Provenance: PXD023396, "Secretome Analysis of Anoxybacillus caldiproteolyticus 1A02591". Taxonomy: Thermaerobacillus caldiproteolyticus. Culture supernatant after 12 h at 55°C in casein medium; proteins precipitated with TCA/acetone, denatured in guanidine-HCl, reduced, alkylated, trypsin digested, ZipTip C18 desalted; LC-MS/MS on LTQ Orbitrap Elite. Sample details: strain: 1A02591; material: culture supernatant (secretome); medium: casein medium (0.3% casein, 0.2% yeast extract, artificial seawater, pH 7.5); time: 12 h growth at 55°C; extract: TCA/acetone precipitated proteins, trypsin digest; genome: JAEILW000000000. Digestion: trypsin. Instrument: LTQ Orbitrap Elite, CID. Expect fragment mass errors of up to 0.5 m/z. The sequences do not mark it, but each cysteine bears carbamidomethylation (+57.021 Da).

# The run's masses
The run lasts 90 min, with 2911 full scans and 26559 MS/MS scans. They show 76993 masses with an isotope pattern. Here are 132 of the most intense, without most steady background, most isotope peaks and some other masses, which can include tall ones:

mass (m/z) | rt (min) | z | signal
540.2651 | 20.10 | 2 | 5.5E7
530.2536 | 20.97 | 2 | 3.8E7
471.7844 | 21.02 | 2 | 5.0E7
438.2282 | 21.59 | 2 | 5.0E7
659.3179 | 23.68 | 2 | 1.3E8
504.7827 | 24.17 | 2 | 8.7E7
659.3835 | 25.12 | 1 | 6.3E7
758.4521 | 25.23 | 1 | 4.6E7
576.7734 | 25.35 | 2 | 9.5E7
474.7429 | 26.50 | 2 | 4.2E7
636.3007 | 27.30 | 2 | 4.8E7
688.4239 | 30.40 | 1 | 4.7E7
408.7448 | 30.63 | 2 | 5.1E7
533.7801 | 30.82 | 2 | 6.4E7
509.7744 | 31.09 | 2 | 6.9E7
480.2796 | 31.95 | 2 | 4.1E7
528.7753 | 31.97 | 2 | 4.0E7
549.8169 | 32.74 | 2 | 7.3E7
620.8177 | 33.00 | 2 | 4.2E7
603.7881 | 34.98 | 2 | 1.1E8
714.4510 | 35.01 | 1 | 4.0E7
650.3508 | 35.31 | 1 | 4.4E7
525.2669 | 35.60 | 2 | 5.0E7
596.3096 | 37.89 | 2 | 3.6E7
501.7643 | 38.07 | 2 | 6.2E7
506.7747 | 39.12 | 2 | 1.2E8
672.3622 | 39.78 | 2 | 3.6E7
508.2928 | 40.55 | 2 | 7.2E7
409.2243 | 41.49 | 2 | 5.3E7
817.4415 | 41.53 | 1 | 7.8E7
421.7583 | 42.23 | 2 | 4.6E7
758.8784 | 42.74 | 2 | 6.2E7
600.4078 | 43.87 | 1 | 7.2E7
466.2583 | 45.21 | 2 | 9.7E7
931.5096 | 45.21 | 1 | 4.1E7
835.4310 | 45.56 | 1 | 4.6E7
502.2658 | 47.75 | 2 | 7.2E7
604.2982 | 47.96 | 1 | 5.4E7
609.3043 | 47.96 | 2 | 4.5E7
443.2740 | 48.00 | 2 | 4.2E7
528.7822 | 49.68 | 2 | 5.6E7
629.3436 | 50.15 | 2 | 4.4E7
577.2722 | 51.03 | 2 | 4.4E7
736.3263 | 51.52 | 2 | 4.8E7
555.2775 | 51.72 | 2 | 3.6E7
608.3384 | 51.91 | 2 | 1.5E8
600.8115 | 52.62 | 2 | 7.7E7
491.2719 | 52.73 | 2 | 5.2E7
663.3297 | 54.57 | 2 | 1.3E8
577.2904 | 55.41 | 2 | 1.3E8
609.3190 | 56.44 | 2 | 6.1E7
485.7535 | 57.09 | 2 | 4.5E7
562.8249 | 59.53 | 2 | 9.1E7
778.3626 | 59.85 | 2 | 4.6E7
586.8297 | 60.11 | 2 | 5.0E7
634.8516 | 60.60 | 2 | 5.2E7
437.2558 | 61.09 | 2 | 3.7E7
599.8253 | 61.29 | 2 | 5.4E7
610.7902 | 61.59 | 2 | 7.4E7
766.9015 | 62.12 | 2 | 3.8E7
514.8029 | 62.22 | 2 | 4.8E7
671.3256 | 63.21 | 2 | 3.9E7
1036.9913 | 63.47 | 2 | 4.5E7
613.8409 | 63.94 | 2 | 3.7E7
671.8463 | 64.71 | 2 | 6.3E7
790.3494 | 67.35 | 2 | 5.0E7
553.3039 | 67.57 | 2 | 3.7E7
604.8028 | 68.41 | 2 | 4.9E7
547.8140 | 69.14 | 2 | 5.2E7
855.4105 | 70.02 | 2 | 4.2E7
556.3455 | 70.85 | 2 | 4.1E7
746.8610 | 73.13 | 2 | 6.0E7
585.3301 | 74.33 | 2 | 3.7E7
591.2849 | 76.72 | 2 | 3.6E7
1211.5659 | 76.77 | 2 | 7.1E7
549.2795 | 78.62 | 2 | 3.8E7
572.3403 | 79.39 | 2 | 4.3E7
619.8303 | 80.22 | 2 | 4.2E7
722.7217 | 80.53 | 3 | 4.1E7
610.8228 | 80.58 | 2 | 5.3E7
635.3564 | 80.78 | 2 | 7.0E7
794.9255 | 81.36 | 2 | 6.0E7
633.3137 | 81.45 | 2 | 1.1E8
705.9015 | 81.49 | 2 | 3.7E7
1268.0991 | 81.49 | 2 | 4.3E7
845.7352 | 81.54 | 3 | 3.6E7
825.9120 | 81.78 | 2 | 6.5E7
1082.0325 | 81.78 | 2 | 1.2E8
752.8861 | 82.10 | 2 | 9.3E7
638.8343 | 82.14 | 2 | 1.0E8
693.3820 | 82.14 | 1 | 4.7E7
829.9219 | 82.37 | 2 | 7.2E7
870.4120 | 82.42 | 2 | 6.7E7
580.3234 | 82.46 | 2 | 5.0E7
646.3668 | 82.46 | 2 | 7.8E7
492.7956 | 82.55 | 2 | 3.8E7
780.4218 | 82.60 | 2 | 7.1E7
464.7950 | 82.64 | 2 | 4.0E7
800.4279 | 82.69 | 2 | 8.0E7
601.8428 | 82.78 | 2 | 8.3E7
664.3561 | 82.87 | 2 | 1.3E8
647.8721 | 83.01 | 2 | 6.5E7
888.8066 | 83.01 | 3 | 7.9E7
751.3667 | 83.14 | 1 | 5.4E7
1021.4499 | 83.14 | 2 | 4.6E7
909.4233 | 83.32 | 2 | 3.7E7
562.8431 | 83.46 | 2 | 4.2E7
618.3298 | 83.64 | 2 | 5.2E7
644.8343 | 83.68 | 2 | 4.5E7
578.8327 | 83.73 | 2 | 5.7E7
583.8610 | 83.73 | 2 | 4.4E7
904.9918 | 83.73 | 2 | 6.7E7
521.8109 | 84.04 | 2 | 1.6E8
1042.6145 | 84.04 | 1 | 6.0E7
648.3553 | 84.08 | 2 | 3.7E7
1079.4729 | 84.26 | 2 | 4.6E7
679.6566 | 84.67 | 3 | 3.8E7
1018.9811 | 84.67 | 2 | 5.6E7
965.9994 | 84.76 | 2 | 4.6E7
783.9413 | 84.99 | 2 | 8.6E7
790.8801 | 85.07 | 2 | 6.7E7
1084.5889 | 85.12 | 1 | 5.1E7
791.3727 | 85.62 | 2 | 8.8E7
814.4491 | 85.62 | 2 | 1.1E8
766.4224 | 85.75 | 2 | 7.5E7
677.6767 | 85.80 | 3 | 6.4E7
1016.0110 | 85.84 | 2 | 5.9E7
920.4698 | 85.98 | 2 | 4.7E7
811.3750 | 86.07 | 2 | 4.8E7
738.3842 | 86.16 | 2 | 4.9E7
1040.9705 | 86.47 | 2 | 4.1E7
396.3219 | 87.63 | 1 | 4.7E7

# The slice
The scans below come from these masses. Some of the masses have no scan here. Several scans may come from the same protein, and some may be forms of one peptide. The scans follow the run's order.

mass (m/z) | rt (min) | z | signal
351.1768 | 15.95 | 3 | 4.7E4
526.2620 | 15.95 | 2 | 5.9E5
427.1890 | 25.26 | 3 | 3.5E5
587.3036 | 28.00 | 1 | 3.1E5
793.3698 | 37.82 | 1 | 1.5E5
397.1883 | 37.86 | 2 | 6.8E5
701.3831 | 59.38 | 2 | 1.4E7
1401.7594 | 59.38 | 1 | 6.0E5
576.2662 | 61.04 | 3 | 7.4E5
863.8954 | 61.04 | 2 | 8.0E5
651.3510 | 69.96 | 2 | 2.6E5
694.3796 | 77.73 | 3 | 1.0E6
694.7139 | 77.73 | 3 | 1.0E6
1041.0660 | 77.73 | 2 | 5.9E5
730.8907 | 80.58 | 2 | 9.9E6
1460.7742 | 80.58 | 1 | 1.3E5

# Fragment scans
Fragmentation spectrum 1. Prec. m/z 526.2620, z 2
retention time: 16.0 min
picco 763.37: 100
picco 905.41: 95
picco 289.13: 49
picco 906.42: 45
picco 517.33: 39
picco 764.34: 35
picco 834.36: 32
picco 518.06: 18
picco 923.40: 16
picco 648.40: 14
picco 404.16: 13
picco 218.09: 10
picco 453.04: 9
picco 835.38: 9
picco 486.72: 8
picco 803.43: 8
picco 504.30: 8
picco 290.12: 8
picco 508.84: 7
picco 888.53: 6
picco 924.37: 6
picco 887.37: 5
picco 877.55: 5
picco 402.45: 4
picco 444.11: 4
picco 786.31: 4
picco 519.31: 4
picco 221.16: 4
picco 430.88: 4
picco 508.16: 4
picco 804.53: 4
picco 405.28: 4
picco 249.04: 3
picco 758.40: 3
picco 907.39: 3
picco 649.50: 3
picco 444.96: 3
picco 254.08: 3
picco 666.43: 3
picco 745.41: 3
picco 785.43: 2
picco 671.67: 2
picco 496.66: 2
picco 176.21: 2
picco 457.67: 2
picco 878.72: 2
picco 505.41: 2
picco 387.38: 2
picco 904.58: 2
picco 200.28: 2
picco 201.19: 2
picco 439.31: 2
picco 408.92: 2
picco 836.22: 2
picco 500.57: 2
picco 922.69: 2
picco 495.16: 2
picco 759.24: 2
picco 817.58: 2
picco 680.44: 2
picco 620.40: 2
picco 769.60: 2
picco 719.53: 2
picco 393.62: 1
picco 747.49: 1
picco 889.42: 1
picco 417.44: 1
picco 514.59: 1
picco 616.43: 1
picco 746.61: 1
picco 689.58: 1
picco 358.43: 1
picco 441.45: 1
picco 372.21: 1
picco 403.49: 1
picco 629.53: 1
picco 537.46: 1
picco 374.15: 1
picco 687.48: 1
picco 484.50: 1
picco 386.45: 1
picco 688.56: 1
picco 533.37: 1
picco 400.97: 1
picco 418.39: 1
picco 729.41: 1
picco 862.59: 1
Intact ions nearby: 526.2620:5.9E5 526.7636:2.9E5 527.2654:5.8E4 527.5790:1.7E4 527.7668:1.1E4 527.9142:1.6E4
Ions assigned:
ion	m/z
y2	218.09
a2	221.16
b2	249.04
y3	289.13
y4	404.16
y4 isotope	405.28
y8 2+ or b8 2+	453.04
precursor-H2O 2+	517.33
precursor-NH3 2+	518.06
b4	519.31
b5	648.40
b5 isotope	649.50
b6-H2O	745.41
b6	763.37
b6 isotope	764.34
y7-H2O	785.43
y7-NH3	786.31
y7	803.43
y7 isotope	804.53
b7	834.36
b7 isotope	835.38
y8	904.58
b8	905.41
b8 isotope	906.42
First choice: FTNREDAAK (99%)
Source protein: Glyceraldehyde-3-phosphate dehydrogenase (HNR31_002517, A0A7V9Z7Y0, Thermaerobacillus caldiproteolyticus)

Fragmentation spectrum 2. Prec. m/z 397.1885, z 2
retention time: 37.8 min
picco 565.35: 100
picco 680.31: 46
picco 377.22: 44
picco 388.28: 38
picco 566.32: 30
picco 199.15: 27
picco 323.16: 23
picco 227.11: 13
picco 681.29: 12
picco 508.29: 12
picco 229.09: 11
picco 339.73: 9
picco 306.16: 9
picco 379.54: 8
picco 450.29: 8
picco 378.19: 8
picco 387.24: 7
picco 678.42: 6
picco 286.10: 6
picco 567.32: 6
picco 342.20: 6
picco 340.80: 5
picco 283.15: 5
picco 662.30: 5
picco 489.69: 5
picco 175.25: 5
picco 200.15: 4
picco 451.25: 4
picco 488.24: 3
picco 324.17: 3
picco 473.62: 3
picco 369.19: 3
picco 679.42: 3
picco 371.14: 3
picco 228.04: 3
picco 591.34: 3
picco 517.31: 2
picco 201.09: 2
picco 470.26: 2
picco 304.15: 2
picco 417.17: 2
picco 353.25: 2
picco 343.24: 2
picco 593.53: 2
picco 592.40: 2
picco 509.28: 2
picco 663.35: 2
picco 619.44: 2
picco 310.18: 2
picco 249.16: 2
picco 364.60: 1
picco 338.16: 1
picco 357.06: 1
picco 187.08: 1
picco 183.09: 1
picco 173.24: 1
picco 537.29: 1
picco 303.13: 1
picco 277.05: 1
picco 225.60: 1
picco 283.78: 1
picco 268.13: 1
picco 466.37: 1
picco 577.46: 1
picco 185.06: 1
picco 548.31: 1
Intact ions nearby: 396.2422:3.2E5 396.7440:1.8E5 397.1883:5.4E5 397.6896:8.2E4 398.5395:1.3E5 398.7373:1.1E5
Ions assigned:
ion	m/z
y1	175.25
b2	229.09
y5 2+	283.15
b3	286.10
y2	306.16
y3	377.22
y3 isotope	378.19
precursor-H2O 2+	388.28
b5-H2O	470.26
b5	488.24
y4	508.29
y4 isotope	509.28
y5	565.35
y5 isotope	566.32
y6-H2O	662.30
y6-H2O isotope	663.35
y6	680.31
y6 isotope	681.29
First choice: LN(deam)GMAMR (99%)
Source protein: Glyceraldehyde-3-phosphate dehydrogenase (HNR31_002517, A0A7V9Z7Y0, Thermaerobacillus caldiproteolyticus)

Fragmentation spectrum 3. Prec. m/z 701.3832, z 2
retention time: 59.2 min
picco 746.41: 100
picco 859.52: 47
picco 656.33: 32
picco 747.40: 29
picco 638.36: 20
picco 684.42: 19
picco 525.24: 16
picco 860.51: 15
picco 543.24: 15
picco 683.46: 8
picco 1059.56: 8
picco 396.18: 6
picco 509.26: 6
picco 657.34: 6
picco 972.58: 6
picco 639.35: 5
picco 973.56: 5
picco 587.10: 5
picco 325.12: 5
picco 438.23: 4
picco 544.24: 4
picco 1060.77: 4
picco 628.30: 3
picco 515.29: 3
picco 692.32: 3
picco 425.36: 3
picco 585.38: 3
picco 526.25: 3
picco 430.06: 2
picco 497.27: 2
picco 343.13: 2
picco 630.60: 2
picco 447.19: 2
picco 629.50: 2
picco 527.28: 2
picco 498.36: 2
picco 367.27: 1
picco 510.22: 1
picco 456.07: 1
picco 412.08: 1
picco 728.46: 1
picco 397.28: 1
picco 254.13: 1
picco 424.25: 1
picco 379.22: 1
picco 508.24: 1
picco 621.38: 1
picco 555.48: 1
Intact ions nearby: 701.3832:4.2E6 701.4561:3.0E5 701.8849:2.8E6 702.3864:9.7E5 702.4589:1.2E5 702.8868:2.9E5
Ions assigned:
ion	m/z
b4-H2O	325.12
a6	515.29
b6-H2O	525.24
b6	543.24
b6 isotope	544.24
b7-H2O	638.36
b7	656.33
b7 isotope	657.34
precursor-H2O 2+	692.32
y8	746.41
y8 isotope	747.40
y9	859.52
y9 isotope	860.51
y10	972.58
y11	1059.56
First choice: AAAESIIPTTTGAAK (99%)
Source protein: Glyceraldehyde-3-phosphate dehydrogenase (HNR31_002517, A0A7V9Z7Y0, Thermaerobacillus caldiproteolyticus)

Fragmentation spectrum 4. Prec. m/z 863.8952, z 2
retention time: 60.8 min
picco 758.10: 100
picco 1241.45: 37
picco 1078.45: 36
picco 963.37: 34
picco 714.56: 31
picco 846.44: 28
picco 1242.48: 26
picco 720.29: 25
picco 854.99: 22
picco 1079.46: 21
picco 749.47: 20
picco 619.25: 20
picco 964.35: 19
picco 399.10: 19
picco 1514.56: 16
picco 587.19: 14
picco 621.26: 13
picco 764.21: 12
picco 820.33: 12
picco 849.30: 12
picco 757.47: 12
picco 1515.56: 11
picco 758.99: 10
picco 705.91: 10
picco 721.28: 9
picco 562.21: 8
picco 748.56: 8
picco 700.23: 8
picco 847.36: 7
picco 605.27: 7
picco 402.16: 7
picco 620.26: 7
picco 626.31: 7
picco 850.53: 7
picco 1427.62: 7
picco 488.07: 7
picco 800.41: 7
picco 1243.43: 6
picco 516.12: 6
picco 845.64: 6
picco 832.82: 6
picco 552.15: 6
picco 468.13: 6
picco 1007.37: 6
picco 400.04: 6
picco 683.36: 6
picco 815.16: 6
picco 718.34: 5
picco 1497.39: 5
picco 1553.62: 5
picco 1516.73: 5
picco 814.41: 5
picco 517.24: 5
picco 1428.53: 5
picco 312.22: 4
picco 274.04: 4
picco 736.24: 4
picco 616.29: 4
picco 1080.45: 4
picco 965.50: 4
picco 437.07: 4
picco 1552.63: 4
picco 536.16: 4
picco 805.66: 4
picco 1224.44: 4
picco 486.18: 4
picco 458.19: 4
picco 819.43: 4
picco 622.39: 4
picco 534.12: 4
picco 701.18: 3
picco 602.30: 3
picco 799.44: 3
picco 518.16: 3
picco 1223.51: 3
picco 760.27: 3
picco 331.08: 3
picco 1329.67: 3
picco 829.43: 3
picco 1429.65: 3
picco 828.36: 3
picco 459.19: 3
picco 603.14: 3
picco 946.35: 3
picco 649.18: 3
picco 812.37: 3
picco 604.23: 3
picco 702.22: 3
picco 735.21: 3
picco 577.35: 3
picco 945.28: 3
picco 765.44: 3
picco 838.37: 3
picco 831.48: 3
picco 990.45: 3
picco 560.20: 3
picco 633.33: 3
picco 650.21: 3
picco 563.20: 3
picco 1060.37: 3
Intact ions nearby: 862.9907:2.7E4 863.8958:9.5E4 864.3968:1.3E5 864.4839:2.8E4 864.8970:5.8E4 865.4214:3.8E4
Ions assigned:
ion	m/z
y2	312.22
y3	399.10
y3 isotope	400.04
a4	458.19
b4-H2O	468.13
b4	486.18
y4	562.21
y4 isotope	563.20
y5-NH3	602.30
y5	619.25
y5 isotope	620.26
a5 or y10 2+	621.26
b5	649.18
y11 2+	714.56
y6	720.29
y6 isotope	721.28
a6	736.24
y12 2+	758.10
b6	764.21
y7	849.30
precursor-H2O 2+	854.99
y8-H2O	945.28
y8-NH3	946.35
y8	963.37
y8 isotope	964.35
b8-NH3	990.45
b8	1007.37
y9-H2O	1060.37
y9	1078.45
y9 isotope	1079.46
y10-H2O	1223.51
y10-NH3	1224.44
y10	1241.45
y10 isotope	1242.48
y11	1427.62
y11 isotope	1428.53
y12	1514.56
y12 isotope	1515.56
b13	1552.63
b13 isotope	1553.62
First choice: VISWYDNETGYSHR (99%)
Source protein: Glyceraldehyde-3-phosphate dehydrogenase (HNR31_002517, A0A7V9Z7Y0, Thermaerobacillus caldiproteolyticus)

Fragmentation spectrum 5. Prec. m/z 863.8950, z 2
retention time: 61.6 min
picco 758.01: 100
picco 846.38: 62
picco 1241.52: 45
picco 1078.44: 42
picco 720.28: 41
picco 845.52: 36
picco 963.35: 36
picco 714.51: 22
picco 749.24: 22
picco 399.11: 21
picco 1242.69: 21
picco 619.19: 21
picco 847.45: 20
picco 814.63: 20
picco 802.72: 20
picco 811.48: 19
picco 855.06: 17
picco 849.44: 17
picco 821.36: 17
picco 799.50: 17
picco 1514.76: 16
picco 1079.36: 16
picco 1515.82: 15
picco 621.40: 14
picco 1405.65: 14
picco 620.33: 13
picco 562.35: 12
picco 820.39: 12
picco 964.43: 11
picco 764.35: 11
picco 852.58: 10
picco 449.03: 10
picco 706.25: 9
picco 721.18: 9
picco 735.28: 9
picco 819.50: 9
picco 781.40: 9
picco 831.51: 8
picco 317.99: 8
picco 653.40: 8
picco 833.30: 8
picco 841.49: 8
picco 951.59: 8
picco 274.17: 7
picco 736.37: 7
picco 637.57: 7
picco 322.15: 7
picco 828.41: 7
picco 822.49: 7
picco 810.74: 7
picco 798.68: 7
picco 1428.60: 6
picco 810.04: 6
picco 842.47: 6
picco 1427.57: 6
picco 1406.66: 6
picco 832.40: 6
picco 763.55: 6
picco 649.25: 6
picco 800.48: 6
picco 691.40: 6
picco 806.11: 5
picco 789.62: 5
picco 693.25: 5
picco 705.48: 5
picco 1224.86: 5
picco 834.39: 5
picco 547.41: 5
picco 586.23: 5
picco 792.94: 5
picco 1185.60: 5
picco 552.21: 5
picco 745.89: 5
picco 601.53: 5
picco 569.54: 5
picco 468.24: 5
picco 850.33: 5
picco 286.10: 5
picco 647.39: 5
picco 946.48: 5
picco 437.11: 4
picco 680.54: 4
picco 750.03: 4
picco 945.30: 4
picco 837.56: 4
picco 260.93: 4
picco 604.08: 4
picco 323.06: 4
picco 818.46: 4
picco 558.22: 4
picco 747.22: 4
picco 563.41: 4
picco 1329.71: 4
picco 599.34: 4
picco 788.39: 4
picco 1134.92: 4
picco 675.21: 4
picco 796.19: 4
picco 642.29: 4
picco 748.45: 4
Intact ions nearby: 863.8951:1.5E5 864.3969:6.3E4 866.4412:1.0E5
Same precursor as scan 4. The peaks in common include that scan's y7, y8, y9, y10, y11, y11 2+, y12 and y12 2+.
Ions assigned:
ion	m/z
y3	399.11
b4-H2O	468.24
y4	562.35
y4 isotope	563.41
y5	619.19
a5 or y10 2+	621.40
b5	649.25
y11 2+	714.51
y6	720.28
y6 isotope	721.18
y12 2+	758.01
b6	764.35
y13 2+	814.63
y7	849.44
precursor-H2O 2+	855.06
y8-H2O	945.30
y8	963.35
y8 isotope	964.43
y9	1078.44
y9 isotope	1079.36
y10	1241.52
y10 isotope	1242.69
y11	1427.57
y11 isotope	1428.60
y12	1514.76
y12 isotope	1515.82
First choice: VISWYDNETGYSHR (99%)
Source protein: Glyceraldehyde-3-phosphate dehydrogenase (HNR31_002517, A0A7V9Z7Y0, Thermaerobacillus caldiproteolyticus)

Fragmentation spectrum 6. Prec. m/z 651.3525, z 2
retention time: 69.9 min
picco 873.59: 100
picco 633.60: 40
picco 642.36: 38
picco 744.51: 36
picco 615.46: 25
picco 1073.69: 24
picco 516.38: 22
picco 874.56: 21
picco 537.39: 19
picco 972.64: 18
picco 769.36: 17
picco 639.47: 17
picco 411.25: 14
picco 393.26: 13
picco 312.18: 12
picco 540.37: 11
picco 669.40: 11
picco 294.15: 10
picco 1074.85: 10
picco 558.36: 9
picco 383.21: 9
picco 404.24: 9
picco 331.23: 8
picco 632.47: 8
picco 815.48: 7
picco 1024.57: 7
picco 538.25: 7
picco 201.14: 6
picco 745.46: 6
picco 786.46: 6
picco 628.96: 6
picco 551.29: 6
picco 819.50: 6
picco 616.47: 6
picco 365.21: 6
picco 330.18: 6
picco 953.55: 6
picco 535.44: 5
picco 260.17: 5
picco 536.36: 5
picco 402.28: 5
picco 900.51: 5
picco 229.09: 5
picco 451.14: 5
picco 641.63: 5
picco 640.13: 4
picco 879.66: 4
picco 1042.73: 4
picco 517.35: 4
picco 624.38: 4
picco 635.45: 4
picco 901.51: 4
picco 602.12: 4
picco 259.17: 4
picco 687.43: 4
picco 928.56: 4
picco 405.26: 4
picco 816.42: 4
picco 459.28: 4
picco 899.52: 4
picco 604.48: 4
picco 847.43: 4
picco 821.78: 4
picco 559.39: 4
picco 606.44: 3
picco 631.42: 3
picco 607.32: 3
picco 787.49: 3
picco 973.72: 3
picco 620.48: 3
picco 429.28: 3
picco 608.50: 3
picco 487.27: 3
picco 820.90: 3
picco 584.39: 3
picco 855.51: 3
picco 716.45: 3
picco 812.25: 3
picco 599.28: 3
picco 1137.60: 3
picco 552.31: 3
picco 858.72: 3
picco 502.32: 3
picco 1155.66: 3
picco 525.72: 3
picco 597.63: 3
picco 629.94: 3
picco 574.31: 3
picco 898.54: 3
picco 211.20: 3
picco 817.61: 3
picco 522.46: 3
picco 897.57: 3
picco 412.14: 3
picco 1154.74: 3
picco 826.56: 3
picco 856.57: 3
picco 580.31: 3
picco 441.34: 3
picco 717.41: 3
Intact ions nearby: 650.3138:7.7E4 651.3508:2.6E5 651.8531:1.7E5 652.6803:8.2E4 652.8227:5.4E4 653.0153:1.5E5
Ions assigned:
ion	m/z
a2	201.14
b2-H2O	211.20
y2	260.17
b3-H2O	312.18
b3	330.18
y3	331.23
y4	402.28
b4-H2O	411.25
b4-H2O isotope	412.14
b4	429.28
y5	516.38
y5 isotope	517.35
y10 2+	537.39
b5-H2O	540.37
b5	558.36
b5 isotope	559.39
y6	615.46
y6 isotope	616.47
precursor-H2O 2+	642.36
b6-H2O	669.40
b6	687.43
y7	744.51
y7 isotope	745.46
b7	786.46
b7 isotope	787.49
y8-H2O	855.51
y8	873.59
y8 isotope	874.56
b8	900.51
b9-H2O	953.55
y9	972.64
y9 isotope	973.72
b10-H2O	1024.57
y10	1073.69
y10 isotope	1074.85
b11-H2O	1137.60
y11-H2O	1154.74
First choice: EVTVEEVNAALK (99%)
Source protein: Glyceraldehyde-3-phosphate dehydrogenase (HNR31_002517, A0A7V9Z7Y0, Thermaerobacillus caldiproteolyticus)

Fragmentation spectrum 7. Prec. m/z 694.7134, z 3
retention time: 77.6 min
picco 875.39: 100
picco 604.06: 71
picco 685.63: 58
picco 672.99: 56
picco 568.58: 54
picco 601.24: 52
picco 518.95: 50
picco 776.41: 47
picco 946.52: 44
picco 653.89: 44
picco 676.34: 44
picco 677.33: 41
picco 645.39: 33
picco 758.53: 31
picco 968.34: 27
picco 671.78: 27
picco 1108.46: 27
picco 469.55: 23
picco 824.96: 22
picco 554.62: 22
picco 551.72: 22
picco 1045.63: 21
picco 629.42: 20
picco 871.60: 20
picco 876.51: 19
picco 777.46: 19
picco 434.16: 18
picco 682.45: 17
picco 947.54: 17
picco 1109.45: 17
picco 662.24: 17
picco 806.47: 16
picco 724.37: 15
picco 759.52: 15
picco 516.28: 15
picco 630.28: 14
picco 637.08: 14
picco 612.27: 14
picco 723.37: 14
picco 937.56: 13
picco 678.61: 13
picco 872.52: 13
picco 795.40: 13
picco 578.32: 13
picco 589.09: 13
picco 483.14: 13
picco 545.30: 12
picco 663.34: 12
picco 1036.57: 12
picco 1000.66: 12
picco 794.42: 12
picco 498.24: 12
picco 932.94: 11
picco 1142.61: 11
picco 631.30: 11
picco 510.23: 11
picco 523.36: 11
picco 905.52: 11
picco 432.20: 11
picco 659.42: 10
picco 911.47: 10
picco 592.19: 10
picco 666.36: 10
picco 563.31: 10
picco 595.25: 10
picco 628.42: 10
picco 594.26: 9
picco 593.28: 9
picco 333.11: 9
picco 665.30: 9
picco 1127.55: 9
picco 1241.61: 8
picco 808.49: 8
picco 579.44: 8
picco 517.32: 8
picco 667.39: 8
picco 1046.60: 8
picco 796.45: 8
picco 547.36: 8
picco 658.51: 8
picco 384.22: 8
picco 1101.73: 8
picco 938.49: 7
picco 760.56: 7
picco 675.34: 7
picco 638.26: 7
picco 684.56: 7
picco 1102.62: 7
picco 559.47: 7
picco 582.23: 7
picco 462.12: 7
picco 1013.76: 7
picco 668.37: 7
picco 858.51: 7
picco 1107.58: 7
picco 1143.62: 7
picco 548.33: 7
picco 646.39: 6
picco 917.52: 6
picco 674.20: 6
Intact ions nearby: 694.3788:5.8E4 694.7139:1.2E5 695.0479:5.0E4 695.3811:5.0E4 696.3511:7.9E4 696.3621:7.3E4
Ions assigned:
ion	m/z
y3	333.11
b4	384.22
y4	434.16
b9 2+	469.55
b5	498.24
b10 2+	518.95
y10 2+	523.36
y5	547.36
b11-H2O 2+	559.47
b11 2+	568.58
b6-NH3	578.32
b12 2+	604.06
y6	662.24
y7	776.41
y7 isotope	777.46
b8	808.49
y8-NH3	858.51
y8	875.39
y8 isotope	876.51
b9	937.56
b9 isotope	938.49
y9	946.52
y9 isotope	947.54
b19 2+	968.34
b10	1036.57
y10	1045.63
y10 isotope	1046.60
First choice: AALKNPNVEVVAVNDLTDAK isolated at M+1 (99%)
Source protein: Glyceraldehyde-3-phosphate dehydrogenase (HNR31_002517, A0A7V9Z7Y0, Thermaerobacillus caldiproteolyticus)

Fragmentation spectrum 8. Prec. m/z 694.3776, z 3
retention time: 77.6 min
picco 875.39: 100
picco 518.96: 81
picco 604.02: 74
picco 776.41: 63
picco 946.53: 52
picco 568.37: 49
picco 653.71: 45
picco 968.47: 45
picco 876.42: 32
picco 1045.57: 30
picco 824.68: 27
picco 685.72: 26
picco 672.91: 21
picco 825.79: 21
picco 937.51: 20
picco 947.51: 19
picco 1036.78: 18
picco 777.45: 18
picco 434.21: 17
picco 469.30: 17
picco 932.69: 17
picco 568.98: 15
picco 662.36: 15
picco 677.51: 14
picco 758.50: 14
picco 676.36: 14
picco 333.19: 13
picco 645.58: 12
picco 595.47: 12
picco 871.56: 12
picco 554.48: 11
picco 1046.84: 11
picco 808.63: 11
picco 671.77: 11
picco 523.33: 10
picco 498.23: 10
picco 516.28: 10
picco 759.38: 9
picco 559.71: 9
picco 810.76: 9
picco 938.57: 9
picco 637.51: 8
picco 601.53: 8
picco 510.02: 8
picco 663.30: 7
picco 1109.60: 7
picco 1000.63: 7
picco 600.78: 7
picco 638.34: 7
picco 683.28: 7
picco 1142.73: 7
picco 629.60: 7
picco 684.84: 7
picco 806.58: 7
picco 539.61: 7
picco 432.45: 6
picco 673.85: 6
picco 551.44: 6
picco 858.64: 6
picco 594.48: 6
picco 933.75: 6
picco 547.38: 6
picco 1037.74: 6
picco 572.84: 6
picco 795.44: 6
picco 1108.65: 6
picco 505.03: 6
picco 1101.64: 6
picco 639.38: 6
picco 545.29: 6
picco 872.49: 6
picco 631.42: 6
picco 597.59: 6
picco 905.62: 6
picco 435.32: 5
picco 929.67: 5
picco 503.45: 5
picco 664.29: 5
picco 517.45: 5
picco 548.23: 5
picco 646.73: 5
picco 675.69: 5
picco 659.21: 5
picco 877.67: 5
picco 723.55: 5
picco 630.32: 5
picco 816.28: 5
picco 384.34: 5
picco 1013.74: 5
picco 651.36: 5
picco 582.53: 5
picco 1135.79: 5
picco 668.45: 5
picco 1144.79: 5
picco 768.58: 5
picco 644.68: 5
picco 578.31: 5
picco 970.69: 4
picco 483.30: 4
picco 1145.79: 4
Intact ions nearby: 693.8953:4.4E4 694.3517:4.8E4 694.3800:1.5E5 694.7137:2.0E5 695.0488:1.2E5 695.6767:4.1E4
Ions assigned:
ion	m/z
y3	333.19
b4	384.34
y4	434.21
y4 isotope	435.32
b9 2+	469.30
b5	498.23
b10 2+	518.96
y10 2+	523.33
y5	547.38
b11 2+	568.37
y11 2+	572.84
b6-NH3	578.31
b12 2+	604.02
y12 2+	637.51
b13 2+	653.71
y6	662.36
y6 isotope	663.30
y7	776.41
y7 isotope	777.45
b8	808.63
b16 2+	824.68
y8	875.39
y8 isotope	876.42
b18 2+	932.69
b9	937.51
b9 isotope	938.57
y9	946.53
y9 isotope	947.51
b19 2+	968.47
y10	1045.57
b11	1135.79
First choice: AALKNPNVEVVAVNDLTDAK (99%)
Source protein: Glyceraldehyde-3-phosphate dehydrogenase (HNR31_002517, A0A7V9Z7Y0, Thermaerobacillus caldiproteolyticus)

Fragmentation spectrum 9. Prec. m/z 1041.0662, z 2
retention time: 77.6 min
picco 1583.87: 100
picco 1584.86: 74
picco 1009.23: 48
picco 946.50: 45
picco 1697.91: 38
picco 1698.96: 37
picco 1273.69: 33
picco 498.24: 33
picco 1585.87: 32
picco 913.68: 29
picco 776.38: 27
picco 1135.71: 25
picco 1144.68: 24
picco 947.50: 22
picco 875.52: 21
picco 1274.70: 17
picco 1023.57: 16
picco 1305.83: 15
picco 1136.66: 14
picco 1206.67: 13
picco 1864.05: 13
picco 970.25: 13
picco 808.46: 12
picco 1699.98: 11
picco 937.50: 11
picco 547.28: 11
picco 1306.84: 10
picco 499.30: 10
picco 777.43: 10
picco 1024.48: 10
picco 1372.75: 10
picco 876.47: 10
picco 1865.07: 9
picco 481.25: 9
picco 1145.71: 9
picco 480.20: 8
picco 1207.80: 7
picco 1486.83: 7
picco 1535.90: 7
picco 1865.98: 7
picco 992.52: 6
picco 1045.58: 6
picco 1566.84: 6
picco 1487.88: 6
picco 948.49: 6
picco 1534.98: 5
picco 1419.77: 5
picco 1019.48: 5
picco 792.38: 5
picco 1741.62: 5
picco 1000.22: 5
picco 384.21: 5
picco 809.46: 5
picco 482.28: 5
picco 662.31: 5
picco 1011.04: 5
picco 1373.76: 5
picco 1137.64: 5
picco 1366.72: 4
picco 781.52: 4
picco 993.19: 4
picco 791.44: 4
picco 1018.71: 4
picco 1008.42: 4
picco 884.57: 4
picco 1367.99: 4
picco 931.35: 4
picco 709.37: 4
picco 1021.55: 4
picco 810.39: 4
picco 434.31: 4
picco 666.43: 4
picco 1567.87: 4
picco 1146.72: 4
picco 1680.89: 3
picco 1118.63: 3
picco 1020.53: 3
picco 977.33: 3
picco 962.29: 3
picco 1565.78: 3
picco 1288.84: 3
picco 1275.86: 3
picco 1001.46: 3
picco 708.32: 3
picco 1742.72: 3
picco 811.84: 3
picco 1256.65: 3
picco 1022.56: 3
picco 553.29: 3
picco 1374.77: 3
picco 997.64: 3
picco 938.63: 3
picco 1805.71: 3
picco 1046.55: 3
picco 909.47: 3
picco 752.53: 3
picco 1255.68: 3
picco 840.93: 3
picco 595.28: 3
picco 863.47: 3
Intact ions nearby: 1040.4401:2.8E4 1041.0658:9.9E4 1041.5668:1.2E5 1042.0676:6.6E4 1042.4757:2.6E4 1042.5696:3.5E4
Same neutral mass as scan 8, at another charge and at about the same time. The peaks in common include that scan's b11, y4, y5, y6, y7, y8, y9 and y10.
Ions assigned:
ion	m/z
b4	384.21
y4	434.31
b5-H2O	480.20
b5-NH3	481.25
b5	498.24
b5 isotope	499.30
y5	547.28
y6	662.31
b7	709.37
y7	776.38
y7 isotope	777.43
b8-NH3	791.44
b8	808.46
b8 isotope	809.46
y8	875.52
y8 isotope	876.47
a9	909.47
y17 2+	913.68
b9	937.50
b9 isotope	938.63
y9	946.50
y9 isotope	947.50
y18 2+	970.25
b10-H2O	1018.71
y10	1045.58
y10 isotope	1046.55
b11-NH3	1118.63
b11	1135.71
b11 isotope	1136.66
y11	1144.68
y11 isotope	1145.71
b12	1206.67
b12 isotope	1207.80
y12-H2O	1255.68
y12-NH3	1256.65
y12	1273.69
y12 isotope	1274.70
b13-NH3	1288.84
b13	1305.83
b13 isotope	1306.84
y13	1372.75
y13 isotope	1373.76
b14	1419.77
y14	1486.83
y14 isotope	1487.88
b15	1534.98
y15-H2O	1565.78
y15-NH3	1566.84
y15-NH3 isotope	1567.87
y15	1583.87
y15 isotope	1584.86
y16-NH3	1680.89
y16	1697.91
y16 isotope	1698.96
b18	1864.05
b18 isotope	1865.07
First choice: AALKNPNVEVVAVNDLTDAK (99%)
Source protein: Glyceraldehyde-3-phosphate dehydrogenase (HNR31_002517, A0A7V9Z7Y0, Thermaerobacillus caldiproteolyticus)

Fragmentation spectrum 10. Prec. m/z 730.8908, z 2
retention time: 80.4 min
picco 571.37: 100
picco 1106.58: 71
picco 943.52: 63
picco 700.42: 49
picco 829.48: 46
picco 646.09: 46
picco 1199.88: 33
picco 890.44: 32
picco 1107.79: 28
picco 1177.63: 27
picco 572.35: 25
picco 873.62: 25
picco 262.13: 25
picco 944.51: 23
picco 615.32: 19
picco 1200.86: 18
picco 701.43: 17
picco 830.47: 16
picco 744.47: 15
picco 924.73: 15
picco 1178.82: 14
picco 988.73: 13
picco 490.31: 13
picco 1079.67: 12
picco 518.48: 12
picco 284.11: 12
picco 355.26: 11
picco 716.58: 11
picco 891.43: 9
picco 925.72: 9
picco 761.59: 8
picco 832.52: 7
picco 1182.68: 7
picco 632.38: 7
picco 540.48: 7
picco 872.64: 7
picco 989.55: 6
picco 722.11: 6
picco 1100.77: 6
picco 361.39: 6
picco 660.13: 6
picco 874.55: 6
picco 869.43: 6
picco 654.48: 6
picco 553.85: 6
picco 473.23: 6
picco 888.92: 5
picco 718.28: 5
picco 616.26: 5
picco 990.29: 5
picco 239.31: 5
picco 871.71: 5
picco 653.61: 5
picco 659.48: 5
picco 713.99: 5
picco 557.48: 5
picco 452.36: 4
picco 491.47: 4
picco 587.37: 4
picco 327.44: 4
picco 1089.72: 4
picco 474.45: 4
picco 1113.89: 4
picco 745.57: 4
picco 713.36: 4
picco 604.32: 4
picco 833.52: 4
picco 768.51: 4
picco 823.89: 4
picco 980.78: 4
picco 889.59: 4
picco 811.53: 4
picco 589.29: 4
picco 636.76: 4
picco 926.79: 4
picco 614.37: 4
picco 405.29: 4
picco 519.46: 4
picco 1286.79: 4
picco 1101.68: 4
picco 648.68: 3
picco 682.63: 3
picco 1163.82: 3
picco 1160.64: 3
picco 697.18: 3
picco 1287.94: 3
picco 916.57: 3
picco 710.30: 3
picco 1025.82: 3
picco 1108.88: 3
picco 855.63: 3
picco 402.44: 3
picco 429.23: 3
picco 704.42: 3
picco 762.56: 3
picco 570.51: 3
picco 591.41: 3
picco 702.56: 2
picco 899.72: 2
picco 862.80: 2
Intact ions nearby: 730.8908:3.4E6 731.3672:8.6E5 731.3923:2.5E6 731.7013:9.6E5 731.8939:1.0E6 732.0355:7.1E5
Ions assigned:
ion	m/z
y2	262.13
b3	284.11
b4	355.26
y3	361.39
a5	490.31
b5	518.48
b5 isotope	519.46
y5	571.37
y5 isotope	572.35
b6-H2O	614.37
b6-NH3	615.32
b6-NH3 isotope	616.26
b6	632.38
y11 2+	646.09
y6	700.42
y6 isotope	701.43
b7-NH3	744.47
b7-NH3 isotope	745.57
y7-H2O	811.53
y7	829.48
y7 isotope	830.47
b8	890.44
b8 isotope	891.43
y8	943.52
y8 isotope	944.51
y9	1106.58
y10-NH3	1160.64
y10	1177.63
y10 isotope	1178.82
b11-NH3	1182.68
b12	1286.79
b12 isotope	1287.94
First choice: GILAYNEEPLVSR (99%)
Source protein: Glyceraldehyde-3-phosphate dehydrogenase (HNR31_002517, A0A7V9Z7Y0, Thermaerobacillus caldiproteolyticus)

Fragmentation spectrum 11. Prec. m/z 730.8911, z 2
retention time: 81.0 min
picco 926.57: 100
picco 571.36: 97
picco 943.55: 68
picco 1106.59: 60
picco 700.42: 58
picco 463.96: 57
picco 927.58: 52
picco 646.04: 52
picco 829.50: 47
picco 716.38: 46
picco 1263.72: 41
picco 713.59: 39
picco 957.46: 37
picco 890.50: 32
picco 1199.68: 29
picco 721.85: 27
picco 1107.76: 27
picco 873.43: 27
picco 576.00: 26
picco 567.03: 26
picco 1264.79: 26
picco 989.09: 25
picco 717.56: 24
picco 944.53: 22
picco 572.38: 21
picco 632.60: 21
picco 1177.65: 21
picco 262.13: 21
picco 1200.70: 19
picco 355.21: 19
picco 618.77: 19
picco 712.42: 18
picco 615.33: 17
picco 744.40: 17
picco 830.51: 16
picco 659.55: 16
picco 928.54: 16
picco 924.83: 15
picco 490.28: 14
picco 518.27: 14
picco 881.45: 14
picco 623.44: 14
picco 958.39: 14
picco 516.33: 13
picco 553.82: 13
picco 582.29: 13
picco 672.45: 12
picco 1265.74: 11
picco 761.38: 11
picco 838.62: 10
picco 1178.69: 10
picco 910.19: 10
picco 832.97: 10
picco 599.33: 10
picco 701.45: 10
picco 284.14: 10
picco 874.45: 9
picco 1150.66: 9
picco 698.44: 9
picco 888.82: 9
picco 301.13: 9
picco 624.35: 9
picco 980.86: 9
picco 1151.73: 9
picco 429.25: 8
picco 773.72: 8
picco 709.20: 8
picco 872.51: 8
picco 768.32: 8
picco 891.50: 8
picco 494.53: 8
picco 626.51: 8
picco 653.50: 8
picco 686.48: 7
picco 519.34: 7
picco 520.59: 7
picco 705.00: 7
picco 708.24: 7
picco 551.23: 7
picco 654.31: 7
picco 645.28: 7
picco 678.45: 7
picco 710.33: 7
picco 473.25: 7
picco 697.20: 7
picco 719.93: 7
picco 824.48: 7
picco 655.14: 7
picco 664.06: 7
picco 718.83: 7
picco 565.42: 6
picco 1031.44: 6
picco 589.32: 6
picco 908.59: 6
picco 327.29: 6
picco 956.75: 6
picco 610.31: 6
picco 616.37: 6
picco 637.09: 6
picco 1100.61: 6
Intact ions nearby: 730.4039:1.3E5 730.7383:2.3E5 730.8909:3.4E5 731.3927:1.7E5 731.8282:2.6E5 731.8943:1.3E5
Same precursor as scan 10. The peaks in common include that scan's y2, y5, y6, y7, y8, y9, y10 and y11 2+.
Ions assigned:
ion	m/z
y2	262.13
b3	284.14
a4	327.29
b4	355.21
a5	490.28
b5	518.27
y9 2+	553.82
y5	571.36
y5 isotope	572.38
y10 2+	589.32
b6-NH3	615.33
b6-NH3 isotope	616.37
y11 2+	646.04
y6	700.42
y6 isotope	701.45
precursor-H2O 2+	721.85
b7-NH3	744.40
b7	761.38
y7	829.50
y7 isotope	830.51
b8-H2O	872.51
b8-NH3	873.43
b8-NH3 isotope	874.45
b8	890.50
b8 isotope	891.50
y8	943.55
y8 isotope	944.53
b10	1100.61
y9	1106.59
y9 isotope	1107.76
y10	1177.65
y10 isotope	1178.69
b11	1199.68
b11 isotope	1200.70
First choice: GILAYNEEPLVSR (99%)
Source protein: Glyceraldehyde-3-phosphate dehydrogenase (HNR31_002517, A0A7V9Z7Y0, Thermaerobacillus caldiproteolyticus)

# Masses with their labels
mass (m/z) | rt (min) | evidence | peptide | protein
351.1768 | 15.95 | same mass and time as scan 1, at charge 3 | FTNREDAAK | Glyceraldehyde-3-phosphate dehydrogenase (A0A7V9Z7Y0)
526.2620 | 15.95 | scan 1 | FTNREDAAK | Glyceraldehyde-3-phosphate dehydrogenase (A0A7V9Z7Y0)
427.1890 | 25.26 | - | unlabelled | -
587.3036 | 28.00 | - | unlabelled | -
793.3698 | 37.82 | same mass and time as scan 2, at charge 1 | LN(deam)GMAMR | Glyceraldehyde-3-phosphate dehydrogenase (A0A7V9Z7Y0)
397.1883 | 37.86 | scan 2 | LN(deam)GMAMR | Glyceraldehyde-3-phosphate dehydrogenase (A0A7V9Z7Y0)
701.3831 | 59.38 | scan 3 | AAAESIIPTTTGAAK | Glyceraldehyde-3-phosphate dehydrogenase (A0A7V9Z7Y0)
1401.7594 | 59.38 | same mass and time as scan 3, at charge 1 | AAAESIIPTTTGAAK | Glyceraldehyde-3-phosphate dehydrogenase (A0A7V9Z7Y0)
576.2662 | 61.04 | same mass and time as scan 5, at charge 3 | VISWYDNETGYSHR | Glyceraldehyde-3-phosphate dehydrogenase (A0A7V9Z7Y0)
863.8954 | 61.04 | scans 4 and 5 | VISWYDNETGYSHR | Glyceraldehyde-3-phosphate dehydrogenase (A0A7V9Z7Y0)
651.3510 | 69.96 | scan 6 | EVTVEEVNAALK | Glyceraldehyde-3-phosphate dehydrogenase (A0A7V9Z7Y0)
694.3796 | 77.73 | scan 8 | AALKNPNVEVVAVNDLTDAK | Glyceraldehyde-3-phosphate dehydrogenase (A0A7V9Z7Y0)
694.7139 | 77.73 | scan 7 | AALKNPNVEVVAVNDLTDAK isolated at M+1 | Glyceraldehyde-3-phosphate dehydrogenase (A0A7V9Z7Y0)
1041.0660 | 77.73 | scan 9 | AALKNPNVEVVAVNDLTDAK | Glyceraldehyde-3-phosphate dehydrogenase (A0A7V9Z7Y0)
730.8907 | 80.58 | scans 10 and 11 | GILAYNEEPLVSR | Glyceraldehyde-3-phosphate dehydrogenase (A0A7V9Z7Y0)
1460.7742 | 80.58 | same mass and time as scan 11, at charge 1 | GILAYNEEPLVSR | Glyceraldehyde-3-phosphate dehydrogenase (A0A7V9Z7Y0)

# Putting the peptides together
- Scans 1, 2, 3, 4, 5, 6, 7, 8, 9, 10 and 11: 7 peptides of Glyceraldehyde-3-phosphate dehydrogenase (HNR31_002517, A0A7V9Z7Y0, Thermaerobacillus caldiproteolyticus). These scans cover residues 20-39, 100-108, 200-214, 227-233, 251-262, 271-283 and 309-322 of its 335 residues.